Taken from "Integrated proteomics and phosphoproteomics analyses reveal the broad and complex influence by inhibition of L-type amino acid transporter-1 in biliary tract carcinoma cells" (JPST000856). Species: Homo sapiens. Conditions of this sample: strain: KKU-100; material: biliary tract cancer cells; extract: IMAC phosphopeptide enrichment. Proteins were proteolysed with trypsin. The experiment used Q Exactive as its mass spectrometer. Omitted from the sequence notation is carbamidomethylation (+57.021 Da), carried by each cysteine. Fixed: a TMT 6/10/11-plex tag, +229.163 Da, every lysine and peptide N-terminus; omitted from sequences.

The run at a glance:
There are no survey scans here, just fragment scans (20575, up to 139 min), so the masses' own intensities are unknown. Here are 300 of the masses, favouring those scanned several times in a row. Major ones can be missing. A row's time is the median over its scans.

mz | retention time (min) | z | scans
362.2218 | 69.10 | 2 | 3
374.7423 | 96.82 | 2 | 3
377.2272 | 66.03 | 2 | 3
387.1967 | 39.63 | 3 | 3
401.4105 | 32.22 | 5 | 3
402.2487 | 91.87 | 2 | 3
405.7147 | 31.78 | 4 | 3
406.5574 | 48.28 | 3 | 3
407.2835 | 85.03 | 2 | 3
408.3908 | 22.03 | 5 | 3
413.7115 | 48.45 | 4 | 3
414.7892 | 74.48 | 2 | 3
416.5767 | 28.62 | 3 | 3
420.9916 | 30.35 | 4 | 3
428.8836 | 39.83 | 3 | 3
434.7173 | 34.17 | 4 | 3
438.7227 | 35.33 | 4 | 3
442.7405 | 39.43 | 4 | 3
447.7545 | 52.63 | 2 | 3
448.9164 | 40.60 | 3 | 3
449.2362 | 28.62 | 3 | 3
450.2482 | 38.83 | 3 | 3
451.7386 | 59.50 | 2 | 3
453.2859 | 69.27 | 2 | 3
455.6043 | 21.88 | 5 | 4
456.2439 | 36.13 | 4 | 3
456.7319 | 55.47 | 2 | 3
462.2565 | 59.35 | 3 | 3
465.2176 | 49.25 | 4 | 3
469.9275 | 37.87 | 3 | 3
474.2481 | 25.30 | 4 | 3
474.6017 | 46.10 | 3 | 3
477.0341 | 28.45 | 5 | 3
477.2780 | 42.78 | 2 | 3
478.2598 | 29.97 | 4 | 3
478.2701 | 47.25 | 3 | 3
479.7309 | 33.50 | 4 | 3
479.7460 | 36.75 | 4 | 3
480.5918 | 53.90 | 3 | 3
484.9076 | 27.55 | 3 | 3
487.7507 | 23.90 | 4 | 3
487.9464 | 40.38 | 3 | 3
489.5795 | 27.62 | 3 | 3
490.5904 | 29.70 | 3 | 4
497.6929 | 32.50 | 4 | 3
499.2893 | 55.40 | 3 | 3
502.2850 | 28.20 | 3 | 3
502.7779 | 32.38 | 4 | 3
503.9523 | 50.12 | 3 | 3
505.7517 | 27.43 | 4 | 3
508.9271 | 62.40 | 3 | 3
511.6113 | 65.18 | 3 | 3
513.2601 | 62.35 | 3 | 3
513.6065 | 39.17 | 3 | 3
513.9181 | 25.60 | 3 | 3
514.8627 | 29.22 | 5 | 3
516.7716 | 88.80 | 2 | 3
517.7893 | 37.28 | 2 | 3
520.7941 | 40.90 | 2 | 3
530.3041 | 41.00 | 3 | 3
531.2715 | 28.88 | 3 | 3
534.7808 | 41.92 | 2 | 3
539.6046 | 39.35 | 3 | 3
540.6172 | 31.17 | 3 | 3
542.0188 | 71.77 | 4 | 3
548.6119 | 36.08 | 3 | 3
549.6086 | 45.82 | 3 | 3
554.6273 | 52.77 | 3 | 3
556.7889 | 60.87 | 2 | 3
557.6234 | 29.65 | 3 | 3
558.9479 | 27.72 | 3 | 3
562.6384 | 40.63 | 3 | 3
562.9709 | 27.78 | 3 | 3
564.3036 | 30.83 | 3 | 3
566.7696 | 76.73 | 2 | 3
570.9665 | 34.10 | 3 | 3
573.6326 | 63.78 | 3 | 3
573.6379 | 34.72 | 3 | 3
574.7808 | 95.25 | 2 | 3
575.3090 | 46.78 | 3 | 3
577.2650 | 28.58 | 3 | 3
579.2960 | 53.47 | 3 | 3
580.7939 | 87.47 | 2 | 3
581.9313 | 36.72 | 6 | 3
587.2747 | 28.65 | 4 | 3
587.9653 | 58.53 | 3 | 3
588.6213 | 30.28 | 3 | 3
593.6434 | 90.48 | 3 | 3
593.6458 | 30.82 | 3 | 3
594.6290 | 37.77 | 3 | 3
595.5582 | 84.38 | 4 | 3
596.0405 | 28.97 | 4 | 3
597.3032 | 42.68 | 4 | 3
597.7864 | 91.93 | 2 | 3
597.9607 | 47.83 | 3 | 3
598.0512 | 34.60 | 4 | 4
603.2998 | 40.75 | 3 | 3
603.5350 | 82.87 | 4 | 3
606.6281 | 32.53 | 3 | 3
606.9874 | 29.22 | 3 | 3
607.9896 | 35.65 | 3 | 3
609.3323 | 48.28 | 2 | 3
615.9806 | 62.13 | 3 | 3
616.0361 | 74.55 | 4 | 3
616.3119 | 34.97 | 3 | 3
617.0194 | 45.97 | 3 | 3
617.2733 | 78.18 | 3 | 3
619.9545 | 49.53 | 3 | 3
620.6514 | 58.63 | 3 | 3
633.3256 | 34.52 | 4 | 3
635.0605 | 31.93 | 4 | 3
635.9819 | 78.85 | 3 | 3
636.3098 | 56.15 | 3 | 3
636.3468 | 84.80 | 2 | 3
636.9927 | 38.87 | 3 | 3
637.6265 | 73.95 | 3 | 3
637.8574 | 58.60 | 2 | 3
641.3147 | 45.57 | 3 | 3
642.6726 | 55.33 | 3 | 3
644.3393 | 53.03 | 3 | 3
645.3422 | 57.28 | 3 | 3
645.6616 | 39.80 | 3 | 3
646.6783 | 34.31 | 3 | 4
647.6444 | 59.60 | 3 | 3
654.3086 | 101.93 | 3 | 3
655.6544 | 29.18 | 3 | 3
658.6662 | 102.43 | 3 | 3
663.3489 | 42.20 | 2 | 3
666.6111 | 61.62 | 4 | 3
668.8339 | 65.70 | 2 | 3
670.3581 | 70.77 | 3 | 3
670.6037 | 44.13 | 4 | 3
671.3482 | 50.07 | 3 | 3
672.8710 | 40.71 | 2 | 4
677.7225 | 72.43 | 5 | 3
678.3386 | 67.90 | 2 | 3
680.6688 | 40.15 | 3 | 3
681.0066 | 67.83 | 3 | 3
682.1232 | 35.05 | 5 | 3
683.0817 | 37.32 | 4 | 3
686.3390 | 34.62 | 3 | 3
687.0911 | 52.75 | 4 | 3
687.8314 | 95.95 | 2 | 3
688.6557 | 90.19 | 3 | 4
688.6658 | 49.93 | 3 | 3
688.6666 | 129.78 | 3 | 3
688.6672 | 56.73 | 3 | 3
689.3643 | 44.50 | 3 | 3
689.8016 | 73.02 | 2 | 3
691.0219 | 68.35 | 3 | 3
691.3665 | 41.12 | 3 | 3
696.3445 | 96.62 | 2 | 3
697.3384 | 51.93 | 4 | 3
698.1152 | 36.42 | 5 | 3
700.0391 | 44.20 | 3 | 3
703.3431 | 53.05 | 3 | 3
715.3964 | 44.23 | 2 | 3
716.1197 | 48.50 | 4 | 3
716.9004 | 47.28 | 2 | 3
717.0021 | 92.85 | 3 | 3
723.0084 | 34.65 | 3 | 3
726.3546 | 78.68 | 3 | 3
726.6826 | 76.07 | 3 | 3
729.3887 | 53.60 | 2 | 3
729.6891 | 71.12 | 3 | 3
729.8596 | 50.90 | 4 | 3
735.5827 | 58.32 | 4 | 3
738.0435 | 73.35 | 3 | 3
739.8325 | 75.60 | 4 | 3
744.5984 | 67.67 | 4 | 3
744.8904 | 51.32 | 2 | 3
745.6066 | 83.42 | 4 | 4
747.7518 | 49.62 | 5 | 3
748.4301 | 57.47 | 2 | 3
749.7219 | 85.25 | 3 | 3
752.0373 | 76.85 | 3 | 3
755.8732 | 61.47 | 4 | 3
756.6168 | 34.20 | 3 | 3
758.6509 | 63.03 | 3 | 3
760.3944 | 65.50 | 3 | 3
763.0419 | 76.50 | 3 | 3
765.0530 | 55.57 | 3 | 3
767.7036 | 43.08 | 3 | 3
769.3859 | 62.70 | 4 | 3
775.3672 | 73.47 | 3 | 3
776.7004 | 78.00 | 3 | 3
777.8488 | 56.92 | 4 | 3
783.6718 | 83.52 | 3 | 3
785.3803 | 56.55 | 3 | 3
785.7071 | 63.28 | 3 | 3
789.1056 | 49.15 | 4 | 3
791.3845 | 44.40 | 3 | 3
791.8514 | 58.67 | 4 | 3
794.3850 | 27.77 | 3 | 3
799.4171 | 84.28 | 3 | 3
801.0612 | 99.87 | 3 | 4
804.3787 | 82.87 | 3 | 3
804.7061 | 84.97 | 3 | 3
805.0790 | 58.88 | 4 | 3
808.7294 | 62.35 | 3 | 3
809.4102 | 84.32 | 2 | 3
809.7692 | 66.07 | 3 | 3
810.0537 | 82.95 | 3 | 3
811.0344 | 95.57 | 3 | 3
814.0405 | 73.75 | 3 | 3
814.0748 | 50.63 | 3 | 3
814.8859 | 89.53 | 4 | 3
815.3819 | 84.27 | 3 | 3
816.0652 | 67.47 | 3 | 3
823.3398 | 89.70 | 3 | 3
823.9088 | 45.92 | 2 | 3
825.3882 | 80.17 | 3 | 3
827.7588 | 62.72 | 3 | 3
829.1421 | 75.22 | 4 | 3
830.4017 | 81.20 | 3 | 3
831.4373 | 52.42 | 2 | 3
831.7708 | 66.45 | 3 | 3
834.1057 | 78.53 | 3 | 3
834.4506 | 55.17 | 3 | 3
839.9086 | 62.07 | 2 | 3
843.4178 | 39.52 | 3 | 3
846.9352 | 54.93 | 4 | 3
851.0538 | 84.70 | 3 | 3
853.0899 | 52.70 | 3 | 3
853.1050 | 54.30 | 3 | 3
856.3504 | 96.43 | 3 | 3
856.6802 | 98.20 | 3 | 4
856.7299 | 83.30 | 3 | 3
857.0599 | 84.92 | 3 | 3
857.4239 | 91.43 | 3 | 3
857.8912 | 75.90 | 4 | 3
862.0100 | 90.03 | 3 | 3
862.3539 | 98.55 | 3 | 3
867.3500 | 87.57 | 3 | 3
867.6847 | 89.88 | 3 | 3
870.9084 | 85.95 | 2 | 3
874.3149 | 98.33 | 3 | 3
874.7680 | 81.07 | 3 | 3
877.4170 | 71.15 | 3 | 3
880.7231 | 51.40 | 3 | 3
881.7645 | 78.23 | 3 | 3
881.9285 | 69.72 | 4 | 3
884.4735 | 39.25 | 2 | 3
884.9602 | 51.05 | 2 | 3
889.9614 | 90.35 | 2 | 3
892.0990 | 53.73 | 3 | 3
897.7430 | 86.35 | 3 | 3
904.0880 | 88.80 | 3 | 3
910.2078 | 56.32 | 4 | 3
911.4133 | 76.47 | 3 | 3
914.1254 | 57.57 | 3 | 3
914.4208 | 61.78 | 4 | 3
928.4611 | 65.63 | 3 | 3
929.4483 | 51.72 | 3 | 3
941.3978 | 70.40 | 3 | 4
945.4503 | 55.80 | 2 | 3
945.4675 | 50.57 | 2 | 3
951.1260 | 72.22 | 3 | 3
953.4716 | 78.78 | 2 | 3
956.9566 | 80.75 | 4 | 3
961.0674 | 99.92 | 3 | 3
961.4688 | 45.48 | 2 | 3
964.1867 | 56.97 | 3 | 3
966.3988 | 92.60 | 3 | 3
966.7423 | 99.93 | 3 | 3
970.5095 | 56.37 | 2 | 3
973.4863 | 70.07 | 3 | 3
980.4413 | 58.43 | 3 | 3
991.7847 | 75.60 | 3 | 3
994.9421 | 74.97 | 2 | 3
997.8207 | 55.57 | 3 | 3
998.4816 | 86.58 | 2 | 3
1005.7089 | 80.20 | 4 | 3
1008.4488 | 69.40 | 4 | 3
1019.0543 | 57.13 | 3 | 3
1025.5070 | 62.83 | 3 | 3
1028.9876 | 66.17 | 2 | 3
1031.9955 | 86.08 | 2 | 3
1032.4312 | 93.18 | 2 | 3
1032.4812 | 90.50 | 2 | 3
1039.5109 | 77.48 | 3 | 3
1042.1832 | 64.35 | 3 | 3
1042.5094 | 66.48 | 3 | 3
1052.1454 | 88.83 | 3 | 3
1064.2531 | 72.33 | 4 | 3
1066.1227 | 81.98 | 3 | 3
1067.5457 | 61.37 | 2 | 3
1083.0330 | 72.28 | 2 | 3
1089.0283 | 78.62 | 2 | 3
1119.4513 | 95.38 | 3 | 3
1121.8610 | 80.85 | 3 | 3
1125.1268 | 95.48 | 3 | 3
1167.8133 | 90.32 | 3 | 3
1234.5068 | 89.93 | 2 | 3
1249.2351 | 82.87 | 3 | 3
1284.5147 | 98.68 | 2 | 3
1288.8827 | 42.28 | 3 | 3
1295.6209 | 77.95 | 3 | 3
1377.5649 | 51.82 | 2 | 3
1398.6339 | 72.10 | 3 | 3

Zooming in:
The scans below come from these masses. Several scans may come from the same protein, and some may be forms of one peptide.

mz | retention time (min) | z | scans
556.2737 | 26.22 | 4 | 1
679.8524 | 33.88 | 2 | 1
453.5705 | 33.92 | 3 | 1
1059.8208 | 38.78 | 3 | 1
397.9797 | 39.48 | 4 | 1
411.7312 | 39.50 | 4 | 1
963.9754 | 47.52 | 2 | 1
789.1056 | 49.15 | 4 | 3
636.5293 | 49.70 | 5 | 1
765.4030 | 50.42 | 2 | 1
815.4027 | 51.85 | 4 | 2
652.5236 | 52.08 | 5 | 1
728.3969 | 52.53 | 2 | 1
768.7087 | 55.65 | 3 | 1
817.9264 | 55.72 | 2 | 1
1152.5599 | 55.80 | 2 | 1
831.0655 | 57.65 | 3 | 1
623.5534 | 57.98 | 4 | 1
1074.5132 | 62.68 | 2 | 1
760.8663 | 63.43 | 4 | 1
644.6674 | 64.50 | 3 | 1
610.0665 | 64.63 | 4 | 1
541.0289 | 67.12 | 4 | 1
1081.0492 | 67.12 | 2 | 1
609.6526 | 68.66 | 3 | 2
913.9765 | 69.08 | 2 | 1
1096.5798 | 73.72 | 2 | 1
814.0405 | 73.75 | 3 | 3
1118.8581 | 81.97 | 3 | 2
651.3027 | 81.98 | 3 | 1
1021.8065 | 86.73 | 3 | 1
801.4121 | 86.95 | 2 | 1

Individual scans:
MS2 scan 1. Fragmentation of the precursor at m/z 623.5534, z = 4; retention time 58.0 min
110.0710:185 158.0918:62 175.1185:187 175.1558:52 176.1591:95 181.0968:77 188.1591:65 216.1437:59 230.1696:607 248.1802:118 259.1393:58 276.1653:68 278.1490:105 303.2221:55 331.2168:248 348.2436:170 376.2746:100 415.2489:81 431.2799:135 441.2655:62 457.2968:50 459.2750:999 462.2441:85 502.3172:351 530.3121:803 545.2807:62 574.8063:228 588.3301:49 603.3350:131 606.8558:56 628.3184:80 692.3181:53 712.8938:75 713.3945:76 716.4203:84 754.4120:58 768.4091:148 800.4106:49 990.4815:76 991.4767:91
Fragment ions: {"175.1185": "y1 +R", "276.1653": "y2 +T", "462.2441": "y3 +W", "331.2168": "b1 +T", "459.2750": "b2 +Q", "530.3121": "b3 +A", "158.0918": "y1-NH3", "259.1393": "y2-NH3", "545.2807": "y4-H3PO4", "692.3181": "y5-H3PO4", "441.2655": "b2-H2O", "303.2221": "a1", "431.2799": "a2", "502.3172": "a3", "230.1696": "tag ion"}
Candidate: TQAPPT[Phospho]PDKVQM[Oxidation]T[Phospho]WTR, probability 0.99

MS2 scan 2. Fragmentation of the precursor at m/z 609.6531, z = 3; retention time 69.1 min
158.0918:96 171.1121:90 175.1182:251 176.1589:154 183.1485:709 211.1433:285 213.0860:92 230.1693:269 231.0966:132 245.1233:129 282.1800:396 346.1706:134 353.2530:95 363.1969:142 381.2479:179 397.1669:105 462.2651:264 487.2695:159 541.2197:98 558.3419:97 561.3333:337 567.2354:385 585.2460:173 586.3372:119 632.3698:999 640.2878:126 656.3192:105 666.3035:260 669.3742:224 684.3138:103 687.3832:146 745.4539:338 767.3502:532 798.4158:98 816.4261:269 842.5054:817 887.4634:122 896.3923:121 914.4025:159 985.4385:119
Fragment ions: {"175.1182": "y1 +R", "363.1969": "y3 +TS", "462.2651": "y4 +V", "561.3333": "y5 +V", "632.3698": "y6 +A", "745.4539": "y7 +I", "842.5054": "y8 +P", "397.1669": "b1 +S[Phospho]", "585.2460": "b3 +ST", "684.3138": "b4 +V", "914.4025": "b6 +TE", "985.4385": "b7 +A", "158.0918": "y1-NH3", "245.1233": "y2-NH3", "346.1706": "y3-NH3", "487.2695": "b3-H3PO4", "567.2354": "b3-H2O", "586.3372": "b4-H3PO4", "666.3035": "b4-H2O", "687.3832": "b5-H3PO4", "767.3502": "b5-H2O", "816.4261": "b6-H3PO4", "896.3923": "b6-H2O", "887.4634": "b7-H3PO4", "656.3192": "a4", "171.1121": "internal AV", "183.1485": "internal PI-CO", "211.1433": "internal PI", "213.0860": "internal TE-H2O", "231.0966": "internal TE", "282.1800": "internal API", "381.2479": "internal PIAV", "230.1693": "tag ion"}
Candidate: S[Phospho]STVTEAPIAVVTSR, probability 0.85; else SS[Phospho]TVTEAPIAVVTSR, probability 0.15
The fragments leave the site open.

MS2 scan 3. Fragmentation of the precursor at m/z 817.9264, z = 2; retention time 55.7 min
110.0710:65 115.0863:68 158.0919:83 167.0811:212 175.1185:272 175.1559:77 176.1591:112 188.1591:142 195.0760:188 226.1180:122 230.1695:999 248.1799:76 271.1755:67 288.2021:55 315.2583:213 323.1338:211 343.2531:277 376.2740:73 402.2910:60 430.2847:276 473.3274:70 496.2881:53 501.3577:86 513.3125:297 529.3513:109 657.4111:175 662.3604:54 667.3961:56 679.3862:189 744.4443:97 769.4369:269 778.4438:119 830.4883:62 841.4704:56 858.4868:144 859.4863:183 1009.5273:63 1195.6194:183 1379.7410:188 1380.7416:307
Fragment ions: {"175.1185": "y1 +R", "288.2021": "y2 +L", "513.3125": "y4 +PQ", "343.2531": "b1 +L", "430.2847": "b2 +S", "529.3513": "b3 +V", "657.4111": "b4 +Q", "744.4443": "b5 +S", "858.4868": "b6 +N", "158.0919": "y1-NH3", "271.1755": "y2-NH3", "496.2881": "y4-NH3", "679.3862": "y6-H3PO4", "315.2583": "a1", "402.2910": "a2", "501.3577": "a3", "830.4883": "a6", "230.1695": "tag ion"}
Candidate: LSVQSNPS[Phospho]PQLR, probability 0.99

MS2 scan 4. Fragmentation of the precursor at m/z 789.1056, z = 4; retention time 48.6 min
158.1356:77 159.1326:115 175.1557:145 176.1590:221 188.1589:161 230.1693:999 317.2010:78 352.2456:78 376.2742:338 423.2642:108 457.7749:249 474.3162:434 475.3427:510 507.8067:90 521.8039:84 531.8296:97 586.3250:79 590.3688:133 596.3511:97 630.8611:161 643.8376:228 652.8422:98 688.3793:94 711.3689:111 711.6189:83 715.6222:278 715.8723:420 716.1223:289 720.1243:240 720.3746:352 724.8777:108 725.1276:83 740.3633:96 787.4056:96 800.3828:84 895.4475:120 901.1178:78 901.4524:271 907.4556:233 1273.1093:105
Fragment ions: {"376.2742": "y1 +K", "475.3427": "y2 +V", "590.3688": "y3 +D", "474.3162": "y4 2+ +K", "531.8296": "y5 2+ +D", "596.3511": "y6 2+ +E", "317.2010": "b1 +S", "423.2642": "b4 2+ +GKN", "630.8611": "y7-H3PO4 2+", "688.3793": "y8-H3PO4 2+", "457.7749": "b5-H3PO4 2+", "521.8039": "b6-H3PO4 2+", "586.3250": "b7-H3PO4 2+", "643.8376": "b8-H3PO4 2+", "230.1693": "tag ion"}
Candidate: SGKNS[Phospho]QEDS[Phospho]EDS[Phospho]EDKDVK, probability 0.98

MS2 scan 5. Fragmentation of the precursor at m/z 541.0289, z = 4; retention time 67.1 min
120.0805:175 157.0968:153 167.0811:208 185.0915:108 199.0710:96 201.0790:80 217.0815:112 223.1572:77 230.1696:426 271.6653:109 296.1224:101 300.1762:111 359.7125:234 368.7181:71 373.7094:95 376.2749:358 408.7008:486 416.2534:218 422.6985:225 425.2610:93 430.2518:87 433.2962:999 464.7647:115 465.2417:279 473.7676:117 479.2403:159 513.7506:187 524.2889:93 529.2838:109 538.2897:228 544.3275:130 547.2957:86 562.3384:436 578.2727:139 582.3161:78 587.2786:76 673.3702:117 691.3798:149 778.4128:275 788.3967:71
Fragment ions: {"376.2749": "y1 +K", "433.2962": "y2 +G", "562.3384": "y3 +E", "691.3798": "y4 +E", "778.4128": "y5 +S", "422.6985": "b5 2+", "479.2403": "b6 2+ +I", "587.2786": "b8 2+ +SE", "544.3275": "y3-H2O", "673.3702": "y4-H2O", "271.6653": "b3-H3PO4 2+", "300.1762": "b4-H3PO4 2+", "373.7094": "b5-H3PO4 2+", "430.2518": "b6-H3PO4 2+", "473.7676": "b7-H3PO4 2+", "513.7506": "b7-H2O 2+", "538.2897": "b8-H3PO4 2+", "578.2727": "b8-H2O 2+", "157.0968": "internal PS-CO", "167.0811": "internal PS-H2O", "185.0915": "internal PS", "199.0710": "internal SE-H2O", "217.0815": "internal SE", "120.0805": "imm. F", "230.1696": "tag ion"}
Candidate: RSS[Phospho]GFISELPSEEGK, probability 0.60; else RS[Phospho]SGFISELPSEEGK, probability 0.40
The fragments leave the site open.

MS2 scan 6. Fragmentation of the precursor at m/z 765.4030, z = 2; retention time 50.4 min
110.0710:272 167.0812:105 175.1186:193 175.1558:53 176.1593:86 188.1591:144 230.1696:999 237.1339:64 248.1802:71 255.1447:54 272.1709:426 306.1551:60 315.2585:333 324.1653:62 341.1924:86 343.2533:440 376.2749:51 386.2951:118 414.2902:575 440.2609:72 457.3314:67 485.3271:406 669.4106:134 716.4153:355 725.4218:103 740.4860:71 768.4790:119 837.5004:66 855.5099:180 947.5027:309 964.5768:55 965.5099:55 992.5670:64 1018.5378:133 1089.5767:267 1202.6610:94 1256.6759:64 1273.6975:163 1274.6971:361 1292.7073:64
Fragment ions: {"175.1186": "y1 +R", "272.1709": "y2 +P", "343.2533": "b1 +L", "414.2902": "b2 +A", "485.3271": "b3 +A", "669.4106": "b5 +PS", "768.4790": "b6 +V", "855.5099": "b7 +S", "992.5670": "b8 +H", "255.1447": "y2-NH3", "341.1924": "y3-H3PO4", "440.2609": "y4-H3PO4", "947.5027": "y9-H3PO4", "1018.5378": "y10-H3PO4", "1089.5767": "y11-H3PO4", "837.5004": "b7-H2O", "315.2585": "a1", "386.2951": "a2", "457.3314": "a3", "740.4860": "a6", "964.5768": "a8", "716.4153": "p-H3PO4 2+", "237.1339": "internal HV", "306.1551": "internal VSH-H2O", "324.1653": "internal VSH", "110.0710": "imm. H", "230.1696": "tag ion"}
Candidate: LAAPSVSHVS[Phospho]PR, probability 0.99

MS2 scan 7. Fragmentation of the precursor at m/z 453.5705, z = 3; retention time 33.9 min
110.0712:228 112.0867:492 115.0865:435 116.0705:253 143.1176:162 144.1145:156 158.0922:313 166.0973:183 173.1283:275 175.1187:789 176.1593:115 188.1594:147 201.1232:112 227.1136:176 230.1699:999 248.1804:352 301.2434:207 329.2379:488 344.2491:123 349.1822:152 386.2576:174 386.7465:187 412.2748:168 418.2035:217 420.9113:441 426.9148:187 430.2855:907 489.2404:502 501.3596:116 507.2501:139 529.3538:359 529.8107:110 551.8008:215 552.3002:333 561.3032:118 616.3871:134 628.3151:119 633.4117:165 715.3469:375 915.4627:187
Fragment ions: {"175.1187": "y1 +R", "349.1822": "y3 +SS", "329.2379": "b1 +V", "430.2855": "b2 +T", "529.3538": "b3 +V", "616.3871": "b4 +S", "386.7465": "b5 2+ +R", "158.0922": "y1-NH3", "418.2035": "y4-H3PO4", "489.2404": "y5-H3PO4", "412.2748": "b2-H2O", "301.2434": "a1", "501.3596": "a3", "420.9113": "p-H3PO4 3+", "173.1283": "internal TV-CO", "201.1232": "internal TV", "112.0867": "imm. R-NH3", "230.1699": "tag ion"}
Candidate: VTVSRAS[Phospho]SSR, probability 0.85; else VTVSRASSS[Phospho]R, probability 0.10
The fragments leave the site open.

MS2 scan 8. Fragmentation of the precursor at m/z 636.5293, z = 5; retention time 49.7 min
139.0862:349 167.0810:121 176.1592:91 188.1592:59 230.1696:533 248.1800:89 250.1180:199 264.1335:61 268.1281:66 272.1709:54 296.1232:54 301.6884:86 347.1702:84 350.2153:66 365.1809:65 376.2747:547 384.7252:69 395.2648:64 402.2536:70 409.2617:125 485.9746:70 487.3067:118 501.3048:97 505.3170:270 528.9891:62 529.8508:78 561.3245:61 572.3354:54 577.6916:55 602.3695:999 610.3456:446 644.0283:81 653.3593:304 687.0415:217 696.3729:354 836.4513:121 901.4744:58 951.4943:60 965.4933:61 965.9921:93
Fragment ions: {"376.2747": "y1 +K", "505.3170": "y2 +E", "602.3695": "y3 +P", "301.6884": "y3 2+", "350.2153": "y4 2+ +P", "409.2617": "b3 2+ +EKT", "501.3048": "b5 2+ +PS", "485.9746": "b7 3+ +PK", "528.9891": "b8 3+ +E", "610.3456": "b10 3+ +ED", "653.3593": "b11 3+ +E", "696.3729": "b12 3+ +E", "487.3067": "y2-H2O", "384.7252": "y5-H3PO4 2+", "230.1696": "tag ion"}
Candidate: EKTPSPKEEDEEPES[Phospho]PPEK, probability 0.95

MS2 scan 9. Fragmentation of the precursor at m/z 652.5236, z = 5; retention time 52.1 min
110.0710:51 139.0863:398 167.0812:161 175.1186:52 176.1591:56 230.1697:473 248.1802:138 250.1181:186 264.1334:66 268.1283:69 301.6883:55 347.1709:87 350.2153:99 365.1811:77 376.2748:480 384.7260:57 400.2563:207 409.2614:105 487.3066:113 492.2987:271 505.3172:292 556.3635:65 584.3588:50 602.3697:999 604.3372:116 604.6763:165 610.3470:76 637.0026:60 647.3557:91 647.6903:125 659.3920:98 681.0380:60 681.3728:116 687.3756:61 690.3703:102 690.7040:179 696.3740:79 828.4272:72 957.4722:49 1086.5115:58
Compared with scan 8, this peptide measures about 79.97 Da heavier. Shared peaks include scan 8's y1, y2, y3, y3 2+ and y4 2+. Shifted by that mass, divided by the ion's charge: that scan's b10 3+ to 637.0026.
Fragment ions: {"376.2748": "y1 +K", "505.3172": "y2 +E", "602.3697": "y3 +P", "301.6883": "y3 2+", "350.2153": "y4 2+ +P", "637.0026": "b10 3+", "487.3066": "y2-H2O", "584.3588": "y3-H2O", "384.7260": "y5-H3PO4 2+", "400.2563": "b3-H3PO4 2+", "492.2987": "b5-H3PO4 2+", "828.4272": "internal PKEED", "957.4722": "internal PKEEDE", "230.1697": "tag ion"}
Candidate: EKT[Phospho]PSPKEEDEEPES[Phospho]PPEK, probability 0.55; else EKTPS[Phospho]PKEEDEEPES[Phospho]PPEK, probability 0.35
The fragments leave the site open.

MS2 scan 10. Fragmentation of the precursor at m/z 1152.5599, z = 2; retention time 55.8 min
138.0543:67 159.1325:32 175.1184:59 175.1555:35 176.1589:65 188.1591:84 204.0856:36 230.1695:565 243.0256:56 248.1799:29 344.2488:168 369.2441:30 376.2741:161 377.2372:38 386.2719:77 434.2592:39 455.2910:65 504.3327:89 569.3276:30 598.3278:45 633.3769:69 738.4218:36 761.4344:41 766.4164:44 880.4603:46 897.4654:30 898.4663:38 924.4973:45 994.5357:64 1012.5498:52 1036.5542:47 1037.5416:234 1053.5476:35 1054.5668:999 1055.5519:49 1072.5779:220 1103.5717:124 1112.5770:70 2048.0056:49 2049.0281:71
Fragment ions: {"376.2741": "y1 +K", "504.3327": "y2 +Q", "633.3769": "y3 +E", "761.4344": "y4 +Q", "924.4973": "y5 +Y", "1053.5476": "y6 +E", "386.2719": "b1 +R", "455.2910": "b2-H3PO4", "1103.5717": "p-H3PO4 2+", "230.1695": "tag ion"}
Candidate: RS[Phospho]WGQQAQEYQEQK, probability 0.99

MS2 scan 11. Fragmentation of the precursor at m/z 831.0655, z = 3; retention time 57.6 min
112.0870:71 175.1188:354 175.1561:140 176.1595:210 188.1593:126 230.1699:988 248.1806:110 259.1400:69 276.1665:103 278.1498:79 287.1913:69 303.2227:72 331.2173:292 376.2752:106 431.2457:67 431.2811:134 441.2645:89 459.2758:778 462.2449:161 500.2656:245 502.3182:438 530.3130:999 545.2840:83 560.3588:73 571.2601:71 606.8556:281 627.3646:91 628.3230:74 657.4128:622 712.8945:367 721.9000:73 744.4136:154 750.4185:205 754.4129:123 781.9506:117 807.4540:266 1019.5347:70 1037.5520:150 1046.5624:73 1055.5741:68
The same neutral mass as scan 1, at another charge and at about the same time. Recurring here: that scan's b1, b2, b3, y1, y2 and y3.
Fragment ions: {"175.1188": "y1 +R", "276.1665": "y2 +T", "462.2449": "y3 +W", "331.2173": "b1 +T", "459.2758": "b2 +Q", "530.3130": "b3 +A", "627.3646": "b4 +P", "259.1400": "y2-NH3", "545.2840": "y4-H3PO4", "441.2645": "b2-H2O", "807.4540": "b6-H3PO4", "1019.5347": "b8-H3PO4", "303.2227": "a1", "431.2811": "a2", "502.3182": "a3", "112.0870": "imm. R-NH3", "230.1699": "tag ion"}
Candidate: TQAPPT[Phospho]PDKVQM[Oxidation]T[Phospho]WTR, probability 0.99

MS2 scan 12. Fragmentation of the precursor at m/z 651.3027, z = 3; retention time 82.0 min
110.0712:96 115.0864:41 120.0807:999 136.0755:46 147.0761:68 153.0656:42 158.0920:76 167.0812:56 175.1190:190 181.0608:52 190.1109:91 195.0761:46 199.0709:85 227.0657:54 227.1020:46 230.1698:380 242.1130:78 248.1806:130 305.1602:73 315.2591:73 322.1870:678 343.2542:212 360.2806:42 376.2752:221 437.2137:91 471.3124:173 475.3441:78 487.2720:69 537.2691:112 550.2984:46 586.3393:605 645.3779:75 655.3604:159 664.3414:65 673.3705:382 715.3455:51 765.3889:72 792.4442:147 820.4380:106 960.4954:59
Fragment ions: {"175.1190": "y1 +R", "322.1870": "y2 +F", "437.2137": "y3 +D", "550.2984": "y4 +L", "664.3414": "y5 +N", "765.3889": "y6 +T", "343.2542": "b1 +L", "471.3124": "b2 +Q", "586.3393": "b3 +D", "673.3705": "b4 +S", "820.4380": "b5 +F", "158.0920": "y1-NH3", "305.1602": "y2-NH3", "655.3604": "b4-H2O", "960.4954": "b7-H3PO4", "315.2591": "a1", "645.3779": "a4", "792.4442": "a5", "120.0807": "imm. F", "230.1698": "tag ion"}
Candidate: LQDSFAS[Phospho]ETNLDFR, probability 0.95

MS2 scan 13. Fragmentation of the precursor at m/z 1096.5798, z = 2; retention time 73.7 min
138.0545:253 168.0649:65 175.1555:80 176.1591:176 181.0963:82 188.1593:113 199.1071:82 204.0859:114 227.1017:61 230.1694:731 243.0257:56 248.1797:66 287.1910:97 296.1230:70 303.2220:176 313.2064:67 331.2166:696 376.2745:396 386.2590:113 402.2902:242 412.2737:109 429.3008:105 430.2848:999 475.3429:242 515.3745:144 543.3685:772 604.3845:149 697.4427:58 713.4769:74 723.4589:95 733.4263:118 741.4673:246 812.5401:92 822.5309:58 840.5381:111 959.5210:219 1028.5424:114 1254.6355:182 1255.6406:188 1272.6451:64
Fragment ions: {"376.2745": "y1 +K", "475.3429": "y2 +V", "604.3845": "y3 +E", "733.4263": "y4 +E", "959.5210": "y6 +PE", "331.2166": "b1 +T", "430.2848": "b2 +V", "543.3685": "b3 +L", "741.4673": "b5 +PT", "840.5381": "b6 +V", "1028.5424": "y7-H3PO4", "1254.6355": "y9-H3PO4", "412.2737": "b2-H2O", "723.4589": "b5-H2O", "822.5309": "b6-H2O", "303.2220": "a1", "402.2902": "a2", "515.3745": "a3", "713.4769": "a5", "812.5401": "a6", "181.0963": "internal PT-H2O", "199.1071": "internal PT", "227.1017": "internal PE", "230.1694": "tag ion", "1255.6406": "y9-H3PO4 iso1"}
Candidate: TVLPTVPES[Phospho]PEEEVK, probability 0.99

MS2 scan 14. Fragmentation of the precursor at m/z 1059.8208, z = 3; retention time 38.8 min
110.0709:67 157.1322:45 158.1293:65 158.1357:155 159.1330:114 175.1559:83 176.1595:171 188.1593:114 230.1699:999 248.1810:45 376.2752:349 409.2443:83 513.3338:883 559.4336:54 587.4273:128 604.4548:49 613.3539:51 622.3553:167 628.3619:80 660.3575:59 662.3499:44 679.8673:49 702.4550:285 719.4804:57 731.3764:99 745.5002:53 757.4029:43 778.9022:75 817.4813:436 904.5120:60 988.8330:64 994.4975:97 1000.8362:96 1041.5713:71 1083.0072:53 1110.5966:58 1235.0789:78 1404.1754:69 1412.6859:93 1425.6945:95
Fragment ions: {"376.2752": "y1 +K", "513.3338": "y2 +H", "628.3619": "y3 +D", "757.4029": "y4 +E", "622.3553": "y6 2+ +EK", "679.8673": "y7 2+ +D", "587.4273": "b1 +K", "702.4550": "b2 +D", "817.4813": "b3 +D", "409.2443": "b3 2+", "904.5120": "b4 +S", "1041.5713": "b5 +H", "613.3539": "y6-H2O 2+", "778.9022": "y9-H3PO4 2+", "1110.5966": "b6-H3PO4", "1425.6945": "b9-H3PO4", "559.4336": "a1", "731.3764": "internal EDEK", "110.0709": "imm. H", "230.1699": "tag ion"}
Candidate: KDDSHS[Phospho]AEDS[Phospho]EDEKEDHK, probability 0.99

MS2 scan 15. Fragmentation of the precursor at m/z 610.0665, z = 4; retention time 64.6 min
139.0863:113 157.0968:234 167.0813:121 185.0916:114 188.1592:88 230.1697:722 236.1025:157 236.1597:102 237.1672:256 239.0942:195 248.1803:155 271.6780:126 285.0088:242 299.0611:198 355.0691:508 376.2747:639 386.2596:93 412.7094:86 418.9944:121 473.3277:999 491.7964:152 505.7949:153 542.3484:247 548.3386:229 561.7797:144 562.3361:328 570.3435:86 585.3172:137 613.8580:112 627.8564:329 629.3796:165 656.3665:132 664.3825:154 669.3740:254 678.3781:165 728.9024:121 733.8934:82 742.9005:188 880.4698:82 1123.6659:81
Fragment ions: {"376.2747": "y1 +K", "473.3277": "y2 +P", "237.1672": "y2 2+", "412.7094": "y5 2+ +PSS[Phospho]", "505.7949": "b7 2+", "1123.6659": "b8 +L", "562.3361": "b8 2+", "627.8564": "b9 2+ +M", "678.3781": "b10 2+ +T", "742.9005": "b11 2+ +E", "542.3484": "y3-H3PO4", "271.6780": "y3-H3PO4 2+", "629.3796": "y4-H3PO4", "585.3172": "b3-NH3", "880.4698": "b6-NH3", "669.3740": "b10-H2O 2+", "733.8934": "b11-H2O 2+", "157.0968": "internal PS-CO", "167.0813": "internal PS-H2O", "185.0916": "internal PS", "230.1697": "tag ion"}
Candidate: SERPPTILMTEEPSS[Phospho]PK, probability 0.98

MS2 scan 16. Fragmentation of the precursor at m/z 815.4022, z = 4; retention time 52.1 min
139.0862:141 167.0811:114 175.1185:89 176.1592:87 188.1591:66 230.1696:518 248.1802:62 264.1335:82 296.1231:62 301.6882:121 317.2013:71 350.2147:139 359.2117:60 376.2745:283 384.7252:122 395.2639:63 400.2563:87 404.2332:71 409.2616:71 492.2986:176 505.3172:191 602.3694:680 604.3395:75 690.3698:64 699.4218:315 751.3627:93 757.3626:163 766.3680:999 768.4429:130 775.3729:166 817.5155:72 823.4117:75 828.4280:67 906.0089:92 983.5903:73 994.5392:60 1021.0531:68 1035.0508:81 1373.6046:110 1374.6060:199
Against scan 8, the neutral mass is about 79.97 Da heavier. Shared peaks include scan 8's b3 2+, y1, y2, y3, y3 2+ and y4 2+.
Fragment ions: {"376.2745": "y1 +K", "505.3172": "y2 +E", "602.3694": "y3 +P", "301.6882": "y3 2+", "699.4218": "y4 +P", "350.2147": "y4 2+", "359.2117": "b1 +E", "817.5155": "b3 +KT", "409.2616": "b3 2+", "768.4429": "b7 2+", "384.7252": "y5-H3PO4 2+", "994.5392": "y7-H3PO4", "400.2563": "b3-H2O 2+", "983.5903": "b5-H3PO4", "492.2986": "b5-H3PO4 2+", "906.0089": "b10-H3PO4 2+", "1035.0508": "b12-H3PO4 2+", "828.4280": "internal PKEED", "230.1696": "tag ion"}
Candidate: EKTPS[Phospho]PKEEDEEPES[Phospho]PPEK, probability 0.99

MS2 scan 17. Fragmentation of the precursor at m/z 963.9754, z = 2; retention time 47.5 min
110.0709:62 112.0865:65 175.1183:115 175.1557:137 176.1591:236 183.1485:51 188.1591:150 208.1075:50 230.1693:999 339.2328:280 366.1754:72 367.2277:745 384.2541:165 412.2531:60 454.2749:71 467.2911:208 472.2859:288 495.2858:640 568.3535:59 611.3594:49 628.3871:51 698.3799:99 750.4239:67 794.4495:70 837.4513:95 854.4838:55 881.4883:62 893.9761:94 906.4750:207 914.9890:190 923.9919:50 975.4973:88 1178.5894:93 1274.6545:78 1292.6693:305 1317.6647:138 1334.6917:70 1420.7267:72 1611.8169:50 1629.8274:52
Fragment ions: {"175.1183": "y1 +R", "472.2859": "y4 +PLS", "628.3871": "y5 +R", "854.4838": "y7 +PE", "367.2277": "b1 +H", "495.2858": "b2 +Q", "906.4750": "b5 +PWQ", "454.2749": "y4-H2O", "611.3594": "y5-NH3", "837.4513": "y7-NH3", "1334.6917": "y11-H3PO4", "975.4973": "b6-H3PO4", "339.2328": "a1", "467.2911": "a2", "914.9890": "p-H3PO4 2+", "110.0709": "imm. H", "112.0865": "imm. R-NH3", "230.1693": "tag ion"}
Candidate: HQPWQS[Phospho]PERPLSR, probability 0.90

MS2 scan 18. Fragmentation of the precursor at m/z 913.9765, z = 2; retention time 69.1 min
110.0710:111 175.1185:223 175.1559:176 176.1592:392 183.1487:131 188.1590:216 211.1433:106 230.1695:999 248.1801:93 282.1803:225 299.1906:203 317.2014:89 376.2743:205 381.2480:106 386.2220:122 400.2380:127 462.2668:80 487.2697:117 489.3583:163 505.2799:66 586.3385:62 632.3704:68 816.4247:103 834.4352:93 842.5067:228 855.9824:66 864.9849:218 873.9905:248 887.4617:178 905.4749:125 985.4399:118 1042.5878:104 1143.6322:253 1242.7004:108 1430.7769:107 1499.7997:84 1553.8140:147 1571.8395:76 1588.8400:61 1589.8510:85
Same neutral mass as scan 2, at another charge and at about the same time. Recurring here: that scan's b7, y1, y4, y6 and y8.
Fragment ions: {"175.1185": "y1 +R", "462.2668": "y4 +VTS", "632.3704": "y6 +AV", "842.5067": "y8 +PI", "1042.5878": "y10 +EA", "1143.6322": "y11 +T", "1242.7004": "y12 +V", "1430.7769": "y14 +ST", "985.4399": "b7", "386.2220": "b2-H3PO4", "487.2697": "b3-H3PO4", "586.3385": "b4-H3PO4", "816.4247": "b6-H3PO4", "887.4617": "b7-H3PO4", "864.9849": "p-H3PO4 2+", "282.1803": "internal API", "381.2480": "internal PIAV", "230.1695": "tag ion"}
Candidate: S[Phospho]STVTEAPIAVVTSR, probability 0.65; else SS[Phospho]TVTEAPIAVVTSR, probability 0.25; else SST[Phospho]VTEAPIAVVTSR, probability 0.05
The fragments leave the site open.

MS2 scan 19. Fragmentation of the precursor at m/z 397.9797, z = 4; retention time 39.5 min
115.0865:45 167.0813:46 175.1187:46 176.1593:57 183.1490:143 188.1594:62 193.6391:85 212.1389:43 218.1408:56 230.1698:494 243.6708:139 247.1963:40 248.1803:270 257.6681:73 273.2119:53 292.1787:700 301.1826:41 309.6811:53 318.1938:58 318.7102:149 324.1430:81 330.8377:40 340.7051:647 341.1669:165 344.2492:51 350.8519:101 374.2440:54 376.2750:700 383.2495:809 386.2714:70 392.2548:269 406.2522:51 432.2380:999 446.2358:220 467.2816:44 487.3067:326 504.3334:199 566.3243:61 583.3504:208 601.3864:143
Fragment ions: {"376.2750": "y1 +K", "504.3334": "y2 +Q", "601.3864": "y3 +P", "386.2714": "b1 +R", "193.6391": "b1 2+", "257.6681": "b2 2+ +Q", "341.1669": "b3 2+ +S[Phospho]", "446.2358": "b5 2+ +PL", "487.3067": "y2-NH3", "583.3504": "b3-H3PO4", "292.1787": "b3-H3PO4 2+", "340.7051": "b4-H3PO4 2+", "230.1698": "tag ion"}
Candidate: RQS[Phospho]PLPPQK, probability 0.99

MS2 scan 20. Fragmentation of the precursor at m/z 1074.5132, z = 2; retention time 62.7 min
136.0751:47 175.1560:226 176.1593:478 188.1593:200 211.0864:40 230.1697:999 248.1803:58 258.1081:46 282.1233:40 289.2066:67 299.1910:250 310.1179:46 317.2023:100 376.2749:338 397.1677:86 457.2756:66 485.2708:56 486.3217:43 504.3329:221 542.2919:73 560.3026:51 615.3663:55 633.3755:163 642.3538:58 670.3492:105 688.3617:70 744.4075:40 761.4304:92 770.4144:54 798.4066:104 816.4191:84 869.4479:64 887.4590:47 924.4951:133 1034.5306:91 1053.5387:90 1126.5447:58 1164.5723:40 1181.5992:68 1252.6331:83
Relative to scan 10, this peptide measures about 156.09 Da lighter. Recurring here: scan 10's y1, y2, y3, y4, y5 and y6.
Fragment ions: {"376.2749": "y1 +K", "504.3329": "y2 +Q", "633.3755": "y3 +E", "761.4304": "y4 +Q", "924.4951": "y5 +Y", "1053.5387": "y6 +E", "1181.5992": "y7 +Q", "1252.6331": "y8 +A", "397.1677": "b1 +S[Phospho]", "486.3217": "y2-H2O", "615.3663": "y3-H2O", "744.4075": "y4-NH3", "1164.5723": "y7-NH3", "485.2708": "b2-H3PO4", "542.2919": "b3-H3PO4", "670.3492": "b4-H3PO4", "798.4066": "b5-H3PO4", "869.4479": "b6-H3PO4", "1126.5447": "b8-H3PO4", "136.0751": "imm. Y", "230.1697": "tag ion"}
Candidate: S[Phospho]WGQQAQEYQEQK, probability 0.99

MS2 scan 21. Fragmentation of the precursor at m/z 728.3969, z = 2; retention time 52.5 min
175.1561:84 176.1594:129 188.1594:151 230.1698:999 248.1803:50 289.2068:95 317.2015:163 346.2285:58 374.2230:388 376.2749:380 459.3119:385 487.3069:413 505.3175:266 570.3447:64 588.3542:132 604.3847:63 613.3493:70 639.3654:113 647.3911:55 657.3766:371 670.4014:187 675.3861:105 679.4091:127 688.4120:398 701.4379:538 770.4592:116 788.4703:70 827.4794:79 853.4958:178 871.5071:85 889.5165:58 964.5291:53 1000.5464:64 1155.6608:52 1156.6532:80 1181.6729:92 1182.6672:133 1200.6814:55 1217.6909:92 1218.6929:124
Fragment ions: {"376.2749": "y1 +K", "505.3175": "y2 +E", "604.3847": "y3 +V", "701.4379": "y4 +P", "317.2015": "b1 +S", "374.2230": "b2 +G", "487.3069": "b3 +I", "588.3542": "b4 +T", "770.4592": "y5-H3PO4", "871.5071": "y6-H3PO4", "570.3447": "b4-H2O", "657.3766": "b5-H3PO4", "853.4958": "b7-H3PO4", "289.2068": "a1", "346.2285": "a2", "459.3119": "a3", "679.4091": "p-H3PO4 2+", "230.1698": "tag ion"}
Candidate: SGITS[Phospho]PVEK, probability 0.95

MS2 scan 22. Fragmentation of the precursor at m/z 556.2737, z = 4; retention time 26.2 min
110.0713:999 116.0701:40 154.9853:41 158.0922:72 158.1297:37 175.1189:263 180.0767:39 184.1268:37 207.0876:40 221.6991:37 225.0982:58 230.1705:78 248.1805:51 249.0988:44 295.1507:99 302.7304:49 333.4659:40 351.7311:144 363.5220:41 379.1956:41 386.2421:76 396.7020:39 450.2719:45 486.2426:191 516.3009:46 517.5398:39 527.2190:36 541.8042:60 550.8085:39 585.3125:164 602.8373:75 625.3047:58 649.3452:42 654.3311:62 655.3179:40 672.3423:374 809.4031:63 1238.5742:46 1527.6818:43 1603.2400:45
Fragment ions: {"175.1189": "y1 +R", "486.2426": "y4 +SSH", "585.3125": "y5 +V", "672.3423": "y6 +S", "809.4031": "y7 +H", "351.7311": "b2 2+ +KD", "158.0922": "y1-NH3", "295.1507": "y2-NH3", "654.3311": "y6-H2O", "655.3179": "y6-NH3", "386.2421": "b3-H3PO4 2+", "450.2719": "b4-H3PO4 2+", "550.8085": "b6-H3PO4 2+", "207.0876": "internal HS-H2O", "225.0982": "internal HS", "110.0713": "imm. H", "230.1705": "tag ion"}
Candidate: KDS[Phospho]QNSSQHSVSSHR, probability 0.90; else KDSQNS[Phospho]SQHSVSSHR, probability 0.05
The fragments leave the site open.

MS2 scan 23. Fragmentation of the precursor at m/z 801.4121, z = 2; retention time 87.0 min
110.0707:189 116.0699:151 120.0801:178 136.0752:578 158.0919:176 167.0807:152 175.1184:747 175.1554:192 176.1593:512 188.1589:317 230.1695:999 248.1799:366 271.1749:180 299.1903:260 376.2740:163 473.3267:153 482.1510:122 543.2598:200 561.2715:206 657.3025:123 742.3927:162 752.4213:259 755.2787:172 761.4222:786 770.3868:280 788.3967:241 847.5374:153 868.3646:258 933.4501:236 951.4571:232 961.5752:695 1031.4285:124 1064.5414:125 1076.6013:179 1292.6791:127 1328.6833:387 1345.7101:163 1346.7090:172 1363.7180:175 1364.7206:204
Fragment ions: {"175.1184": "y1 +R", "847.5374": "y7", "961.5752": "y8 +N", "1076.6013": "y9 +D", "755.2787": "b4", "868.3646": "b5 +L", "1031.4285": "b6 +Y", "158.0919": "y1-NH3", "271.1749": "y2-NH3", "543.2598": "b3-H3PO4", "657.3025": "b4-H3PO4", "770.3868": "b5-H3PO4", "933.4501": "b6-H3PO4", "752.4213": "p-H3PO4 2+", "136.0752": "imm. Y", "230.1695": "tag ion"}
Candidate: S[Phospho]EDNLYLAVLR, probability 0.99

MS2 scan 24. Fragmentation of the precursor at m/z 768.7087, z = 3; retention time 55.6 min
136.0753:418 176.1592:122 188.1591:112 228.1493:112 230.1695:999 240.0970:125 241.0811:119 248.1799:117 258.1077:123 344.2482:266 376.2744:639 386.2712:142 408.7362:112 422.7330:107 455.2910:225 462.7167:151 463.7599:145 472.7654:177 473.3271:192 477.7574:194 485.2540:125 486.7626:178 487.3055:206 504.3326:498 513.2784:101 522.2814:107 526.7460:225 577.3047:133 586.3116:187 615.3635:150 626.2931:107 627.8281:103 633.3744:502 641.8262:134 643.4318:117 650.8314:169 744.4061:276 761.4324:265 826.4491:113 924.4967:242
Same neutral mass as scan 10, at another charge and at about the same time. Recurring here: scan 10's b1, y1, y2, y3, y4 and y5.
Fragment ions: {"376.2744": "y1 +K", "504.3326": "y2 +Q", "633.3744": "y3 +E", "761.4324": "y4 +Q", "924.4967": "y5 +Y", "386.2712": "b1 +R", "462.7167": "b5 2+", "526.7460": "b6 2+ +Q", "626.2931": "b8 2+ +AQ", "487.3055": "y2-NH3", "615.3635": "y3-H2O", "744.4061": "y4-NH3", "455.2910": "b2-H3PO4", "228.1493": "b2-H3PO4 2+", "826.4491": "b5-H3PO4", "477.7574": "b6-H3PO4 2+", "513.2784": "b7-H3PO4 2+", "577.3047": "b8-H3PO4 2+", "641.8262": "b9-H3PO4 2+", "240.0970": "internal QE-H2O", "258.1077": "internal QE", "136.0753": "imm. Y", "230.1695": "tag ion"}
Candidate: RS[Phospho]WGQQAQEYQEQK, probability 0.99

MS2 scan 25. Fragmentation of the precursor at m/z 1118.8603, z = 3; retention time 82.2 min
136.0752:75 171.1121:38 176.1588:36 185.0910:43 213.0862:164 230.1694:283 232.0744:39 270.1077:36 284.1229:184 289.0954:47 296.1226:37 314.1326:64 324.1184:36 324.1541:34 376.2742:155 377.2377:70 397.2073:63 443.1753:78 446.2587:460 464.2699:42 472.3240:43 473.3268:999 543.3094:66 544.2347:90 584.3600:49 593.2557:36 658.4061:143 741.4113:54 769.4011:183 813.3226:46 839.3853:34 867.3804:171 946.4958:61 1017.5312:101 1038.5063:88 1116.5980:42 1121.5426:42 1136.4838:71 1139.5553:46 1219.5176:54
Fragment ions: {"376.2742": "y1 +K", "473.3268": "y2 +P", "658.4061": "y4 +GQ", "946.4958": "y6 +CQ", "1017.5312": "y7 +A", "1116.5980": "y8 +V", "377.2377": "b1 +F", "544.2347": "b2 +S[Phospho]", "867.3804": "b5 +PPE", "1136.4838": "b8 +PGD", "584.3600": "y3-NH3", "446.2587": "b2-H3PO4", "543.3094": "b3-H3PO4", "769.4011": "b5-H3PO4", "1038.5063": "b8-H3PO4", "1139.5553": "b9-H3PO4", "1219.5176": "b9-H2O", "839.3853": "a5", "171.1121": "internal VA", "185.0910": "internal PD-CO", "213.0862": "internal PD", "232.0744": "internal AC", "270.1077": "internal PGD", "284.1229": "internal EPG", "289.0954": "internal CQ", "296.1226": "internal DTP-H2O", "314.1326": "internal DTP", "324.1541": "internal PPE", "397.2073": "internal PDAL", "443.1753": "internal PTDE", "593.2557": "internal PPEPGD", "136.0752": "imm. Y", "230.1694": "tag ion"}
Candidate: FS[Phospho]PPEPGDTPTDEPDALYVACQGQPK, probability 0.90

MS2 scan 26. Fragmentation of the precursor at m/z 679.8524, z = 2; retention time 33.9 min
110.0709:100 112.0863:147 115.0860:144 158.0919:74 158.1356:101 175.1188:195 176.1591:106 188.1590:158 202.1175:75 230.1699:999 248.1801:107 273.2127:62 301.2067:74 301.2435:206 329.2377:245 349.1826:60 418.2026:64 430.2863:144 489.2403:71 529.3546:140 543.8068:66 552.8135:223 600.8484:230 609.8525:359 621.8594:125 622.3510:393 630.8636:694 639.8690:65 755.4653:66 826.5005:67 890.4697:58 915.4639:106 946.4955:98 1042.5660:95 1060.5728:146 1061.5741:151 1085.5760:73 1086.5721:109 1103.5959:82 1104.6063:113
Same neutral mass as scan 7, at another charge and at about the same time. Recurring here: that scan's b1, b2, b3, y1 and y3.
Fragment ions: {"175.1188": "y1 +R", "349.1826": "y3 +SS", "329.2377": "b1 +V", "430.2863": "b2 +T", "529.3546": "b3 +V", "158.0919": "y1-NH3", "418.2026": "y4-H3PO4", "489.2403": "y5-H3PO4", "755.4653": "b5-NH3", "826.5005": "b6-NH3", "543.8068": "b9-H3PO4 2+", "301.2435": "a1", "630.8636": "p-H3PO4 2+", "112.0863": "imm. R-NH3", "230.1699": "tag ion"}
Candidate: VTVSRAS[Phospho]SSR, probability 0.75; else VTVSRASSS[Phospho]R, probability 0.20; else VTVSRASS[Phospho]SR, probability 0.05
The fragments leave the site open.

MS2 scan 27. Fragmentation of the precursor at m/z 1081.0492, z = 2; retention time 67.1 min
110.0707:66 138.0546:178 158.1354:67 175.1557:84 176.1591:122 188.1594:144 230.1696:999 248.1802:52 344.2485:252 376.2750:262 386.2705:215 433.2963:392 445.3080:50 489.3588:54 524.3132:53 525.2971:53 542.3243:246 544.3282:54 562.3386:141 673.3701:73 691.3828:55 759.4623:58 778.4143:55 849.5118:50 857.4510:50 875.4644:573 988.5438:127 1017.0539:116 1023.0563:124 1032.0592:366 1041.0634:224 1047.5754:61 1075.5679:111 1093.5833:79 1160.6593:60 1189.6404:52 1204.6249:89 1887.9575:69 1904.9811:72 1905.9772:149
Fragment ions: {"376.2750": "y1 +K", "433.2963": "y2 +G", "562.3386": "y3 +E", "691.3828": "y4 +E", "778.4143": "y5 +S", "875.4644": "y6 +P", "988.5438": "y7 +L", "1204.6249": "y9 +SE", "386.2705": "b1 +R", "544.3282": "y3-H2O", "673.3701": "y4-H2O", "857.4510": "y6-H2O", "542.3243": "b3-H3PO4", "1075.5679": "b8-H3PO4", "445.3080": "a2", "1032.0592": "p-H3PO4 2+", "230.1696": "tag ion"}
Candidate: RSS[Phospho]GFISELPSEEGK, probability 0.65; else RS[Phospho]SGFISELPSEEGK, probability 0.30
The fragments leave the site open.

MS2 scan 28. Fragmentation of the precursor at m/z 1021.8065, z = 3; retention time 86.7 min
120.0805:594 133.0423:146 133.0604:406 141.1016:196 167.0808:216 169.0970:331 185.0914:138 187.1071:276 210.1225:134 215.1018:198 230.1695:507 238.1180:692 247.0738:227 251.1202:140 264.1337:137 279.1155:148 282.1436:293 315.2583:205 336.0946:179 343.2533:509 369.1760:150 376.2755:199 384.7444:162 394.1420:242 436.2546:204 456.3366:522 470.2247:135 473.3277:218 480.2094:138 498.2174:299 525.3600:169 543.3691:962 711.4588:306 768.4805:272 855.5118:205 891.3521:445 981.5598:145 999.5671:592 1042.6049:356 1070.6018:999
Fragment ions: no assignments
Candidate: not identified

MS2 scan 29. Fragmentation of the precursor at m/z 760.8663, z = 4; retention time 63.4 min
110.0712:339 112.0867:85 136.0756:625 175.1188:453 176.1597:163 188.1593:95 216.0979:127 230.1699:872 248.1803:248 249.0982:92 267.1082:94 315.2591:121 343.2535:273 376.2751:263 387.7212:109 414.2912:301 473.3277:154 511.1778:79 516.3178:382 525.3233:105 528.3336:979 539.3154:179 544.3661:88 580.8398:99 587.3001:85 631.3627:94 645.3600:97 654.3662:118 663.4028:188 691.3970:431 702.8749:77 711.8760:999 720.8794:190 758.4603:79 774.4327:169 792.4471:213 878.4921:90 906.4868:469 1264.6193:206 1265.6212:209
Fragment ions: {"175.1188": "y1 +R", "343.2535": "b1 +L", "414.2912": "b2 +A", "528.3336": "b3 +N", "691.3970": "b4 +Y", "792.4471": "b5 +T", "906.4868": "b6 +N", "774.4327": "b5-H2O", "315.2591": "a1", "663.4028": "a4", "878.4921": "a6", "216.0979": "internal TN", "249.0982": "internal EH-H2O", "267.1082": "internal EH", "511.1778": "internal HEED", "110.0712": "imm. H", "112.0867": "imm. R-NH3", "136.0756": "imm. Y", "230.1699": "tag ion"}
Candidate: LANYTNLSQGVVEHEEDEES[Phospho]RRR, probability 0.50; else LANYTNLS[Phospho]QGVVEHEEDEESRRR, probability 0.40
The fragments leave the site open.

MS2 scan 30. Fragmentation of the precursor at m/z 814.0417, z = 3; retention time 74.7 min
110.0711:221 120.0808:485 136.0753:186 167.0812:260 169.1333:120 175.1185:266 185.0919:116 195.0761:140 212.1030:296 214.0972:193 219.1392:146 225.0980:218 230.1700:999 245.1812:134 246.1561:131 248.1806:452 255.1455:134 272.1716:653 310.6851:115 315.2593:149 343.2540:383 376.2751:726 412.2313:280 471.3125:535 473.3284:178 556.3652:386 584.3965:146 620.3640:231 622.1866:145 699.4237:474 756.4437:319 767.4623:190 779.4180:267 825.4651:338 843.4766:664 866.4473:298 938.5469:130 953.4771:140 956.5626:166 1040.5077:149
Fragment ions: {"175.1185": "y1 +R", "272.1716": "y2 +P", "343.2540": "b1 +L", "471.3125": "b2 +Q", "584.3965": "b3 +L", "699.4237": "b4 +D", "756.4437": "b5 +G", "843.4766": "b6 +S", "956.5626": "b7 +L", "255.1455": "y2-NH3", "412.2313": "y4-H3PO4", "825.4651": "b6-H2O", "938.5469": "b7-H2O", "315.2593": "a1", "230.1700": "tag ion"}
Candidate: LQLDGSLTM[Oxidation]SSSGS[Phospho]LQAS[Phospho]PR, probability 0.25; else LQLDGSLTM[Oxidation]S[Phospho]SSGSLQAS[Phospho]PR, probability 0.25; else LQLDGSLTM[Oxidation]SS[Phospho]SGSLQAS[Phospho]PR, probability 0.20; else LQLDGSLTM[Oxidation]SSS[Phospho]GSLQAS[Phospho]PR, probability 0.20
The fragments leave the site open.

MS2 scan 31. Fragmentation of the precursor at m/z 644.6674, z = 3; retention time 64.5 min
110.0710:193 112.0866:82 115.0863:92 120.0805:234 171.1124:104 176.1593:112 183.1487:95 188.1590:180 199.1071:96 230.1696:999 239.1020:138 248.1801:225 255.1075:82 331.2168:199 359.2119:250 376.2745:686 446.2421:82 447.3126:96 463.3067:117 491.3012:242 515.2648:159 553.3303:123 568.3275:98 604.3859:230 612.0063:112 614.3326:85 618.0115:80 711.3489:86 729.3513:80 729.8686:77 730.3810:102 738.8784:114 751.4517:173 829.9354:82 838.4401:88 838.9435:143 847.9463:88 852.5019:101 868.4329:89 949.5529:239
Fragment ions: {"376.2745": "y1 +K", "491.3012": "y2 +D", "604.3859": "y3 +L", "751.4517": "y4 +F", "852.5019": "y5 +T", "949.5529": "y6 +P", "553.3303": "y7 2+ +R", "359.2119": "b1 +E", "446.2421": "b2 +S", "515.2648": "b3-H3PO4", "614.3326": "b4-H3PO4", "729.8686": "b11-H3PO4 2+", "331.2168": "a1", "612.0063": "p-H3PO4 3+", "171.1124": "internal PT-CO", "199.1071": "internal PT", "112.0866": "imm. R-NH3", "120.0805": "imm. F", "230.1696": "tag ion"}
Candidate: ESS[Phospho]VDRPTFLDK, probability 0.95

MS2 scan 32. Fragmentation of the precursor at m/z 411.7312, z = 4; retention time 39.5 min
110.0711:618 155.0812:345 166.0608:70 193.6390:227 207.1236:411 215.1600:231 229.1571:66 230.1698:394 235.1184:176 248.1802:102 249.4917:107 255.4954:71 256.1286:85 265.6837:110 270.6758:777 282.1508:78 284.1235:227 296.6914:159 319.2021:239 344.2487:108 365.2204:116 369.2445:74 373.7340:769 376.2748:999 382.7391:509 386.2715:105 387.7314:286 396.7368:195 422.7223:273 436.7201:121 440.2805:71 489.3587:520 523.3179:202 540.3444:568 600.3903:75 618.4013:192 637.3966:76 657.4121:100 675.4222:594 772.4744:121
Fragment ions: {"376.2748": "y1 +K", "489.3587": "y2 +L", "618.4013": "y3 +E", "675.4222": "y4 +G", "772.4744": "y5 +P", "386.2715": "b1 +R", "193.6390": "b1 2+", "229.1571": "b2 2+ +A", "436.7201": "b5 2+ +T[Phospho]PH", "600.3903": "y3-H2O", "657.4121": "y4-H2O", "440.2805": "b2-NH3", "540.3444": "b3-H3PO4", "270.6758": "b3-H3PO4 2+", "637.3966": "b4-H3PO4", "319.2021": "b4-H3PO4 2+", "387.7314": "b5-H3PO4 2+", "155.0812": "internal PG", "207.1236": "internal PH-CO", "235.1184": "internal PH", "284.1235": "internal PGE", "110.0711": "imm. H", "230.1698": "tag ion"}
Candidate: RAT[Phospho]PHPGELK, probability 0.99

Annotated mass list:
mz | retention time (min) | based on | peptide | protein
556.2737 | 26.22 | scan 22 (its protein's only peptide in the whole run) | KDS[Phospho]QNSSQHSVSSHR (site uncertain) | MAGI1 (rests on one peptide)
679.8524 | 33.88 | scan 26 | VTVSRAS[Phospho]SSR (site uncertain) | LMNB1
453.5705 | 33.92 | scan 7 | VTVSRAS[Phospho]SSR (site uncertain) | LMNB1
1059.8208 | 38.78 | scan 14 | KDDSHS[Phospho]AEDS[Phospho]EDEKEDHK | NUCKS1
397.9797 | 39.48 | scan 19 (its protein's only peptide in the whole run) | RQS[Phospho]PLPPQK | SET (rests on one peptide)
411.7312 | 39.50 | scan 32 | RAT[Phospho]PHPGELK | LRRC1
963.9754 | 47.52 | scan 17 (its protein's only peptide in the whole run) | HQPWQS[Phospho]PERPLSR | ELAC2 (rests on one peptide)
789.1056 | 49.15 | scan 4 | SGKNS[Phospho]QEDS[Phospho]EDS[Phospho]EDKDVK | NUCKS1
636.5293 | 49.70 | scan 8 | EKTPSPKEEDEEPES[Phospho]PPEK | NUCKS1
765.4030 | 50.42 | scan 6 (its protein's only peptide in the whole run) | LAAPSVSHVS[Phospho]PR | ATRIP (rests on one peptide)
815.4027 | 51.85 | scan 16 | EKTPS[Phospho]PKEEDEEPES[Phospho]PPEK | NUCKS1
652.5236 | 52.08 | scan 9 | EKT[Phospho]PSPKEEDEEPES[Phospho]PPEK (site uncertain) | NUCKS1
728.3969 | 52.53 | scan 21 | SGITS[Phospho]PVEK | KMT2D
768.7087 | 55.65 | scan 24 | RS[Phospho]WGQQAQEYQEQK | CARMIL1
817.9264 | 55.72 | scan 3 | LSVQSNPS[Phospho]PQLR | ZC3H11A (or a close relative)
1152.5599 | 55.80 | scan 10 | RS[Phospho]WGQQAQEYQEQK | CARMIL1
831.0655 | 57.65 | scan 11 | TQAPPT[Phospho]PDKVQM[Oxidation]T[Phospho]WTR | SLC12A7
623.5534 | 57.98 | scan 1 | TQAPPT[Phospho]PDKVQM[Oxidation]T[Phospho]WTR | SLC12A7
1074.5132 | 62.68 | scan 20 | S[Phospho]WGQQAQEYQEQK | CARMIL1
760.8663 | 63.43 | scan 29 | LANYTNLSQGVVEHEEDEES[Phospho]RRR (site uncertain) | SLC12A7
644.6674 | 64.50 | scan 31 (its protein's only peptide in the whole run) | ESS[Phospho]VDRPTFLDK | TNRC6C (rests on one peptide)
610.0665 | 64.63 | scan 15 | SERPPTILMTEEPSS[Phospho]PK | CARMIL1
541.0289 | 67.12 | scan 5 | RSS[Phospho]GFISELPSEEGK (site uncertain) | CARMIL1
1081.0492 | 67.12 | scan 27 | RSS[Phospho]GFISELPSEEGK (site uncertain) | CARMIL1
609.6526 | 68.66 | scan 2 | S[Phospho]STVTEAPIAVVTSR (site uncertain) | NEK9
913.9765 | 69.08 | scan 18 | S[Phospho]STVTEAPIAVVTSR (site uncertain) | NEK9
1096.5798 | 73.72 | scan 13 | TVLPTVPES[Phospho]PEEEVK | ZC3H11A
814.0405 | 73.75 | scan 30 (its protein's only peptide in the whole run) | LQLDGSLTM[Oxidation]SSSGS[Phospho]LQAS[Phospho]PR (site uncertain) | EDC4 (rests on one peptide)
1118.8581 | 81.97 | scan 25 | FS[Phospho]PPEPGDTPTDEPDALYVACQGQPK | KMT2D
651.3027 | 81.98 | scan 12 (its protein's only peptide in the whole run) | LQDSFAS[Phospho]ETNLDFR | NUP205 (rests on one peptide)
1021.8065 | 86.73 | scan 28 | unlabelled | -
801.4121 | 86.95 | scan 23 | S[Phospho]EDNLYLAVLR | PLEC

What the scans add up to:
- Scans 1, 11 and 29: 2 peptides of Solute carrier family 12 member 7 (SLC12A7, Q9Y666). These scans cover residues 89-111 and 968-983 of its 1083 residues.
- Scans 3 and 13: 2 peptides of Zinc finger CCCH domain-containing protein 11A (ZC3H11A, O75152). These scans cover residues 100-114 and 125-136 of its 810 residues. 1 of the peptides could also come from a close relative.
- Scans 4, 8, 9, 14 and 16: 3 peptides of Nuclear ubiquitous casein and cyclin-dependent kinase substrate 1 (NUCKS1, Q9H1E3). These scans cover residues 50-67, 70-87 and 200-218 of its 243 residues.
- Scans 5, 10, 15, 20, 24 and 27: 4 peptides of F-actin-uncapping protein LRRC16A (CARMIL1, Q5VZK9). These scans cover residues 966-980, 1080-1096 and 1330-1343 of its 1371 residues.
- Scans 21 and 25: 2 peptides of Histone-lysine N-methyltransferase 2D (KMT2D, O14686). These scans cover residues 372-397 and 2636-2644 of its 5537 residues.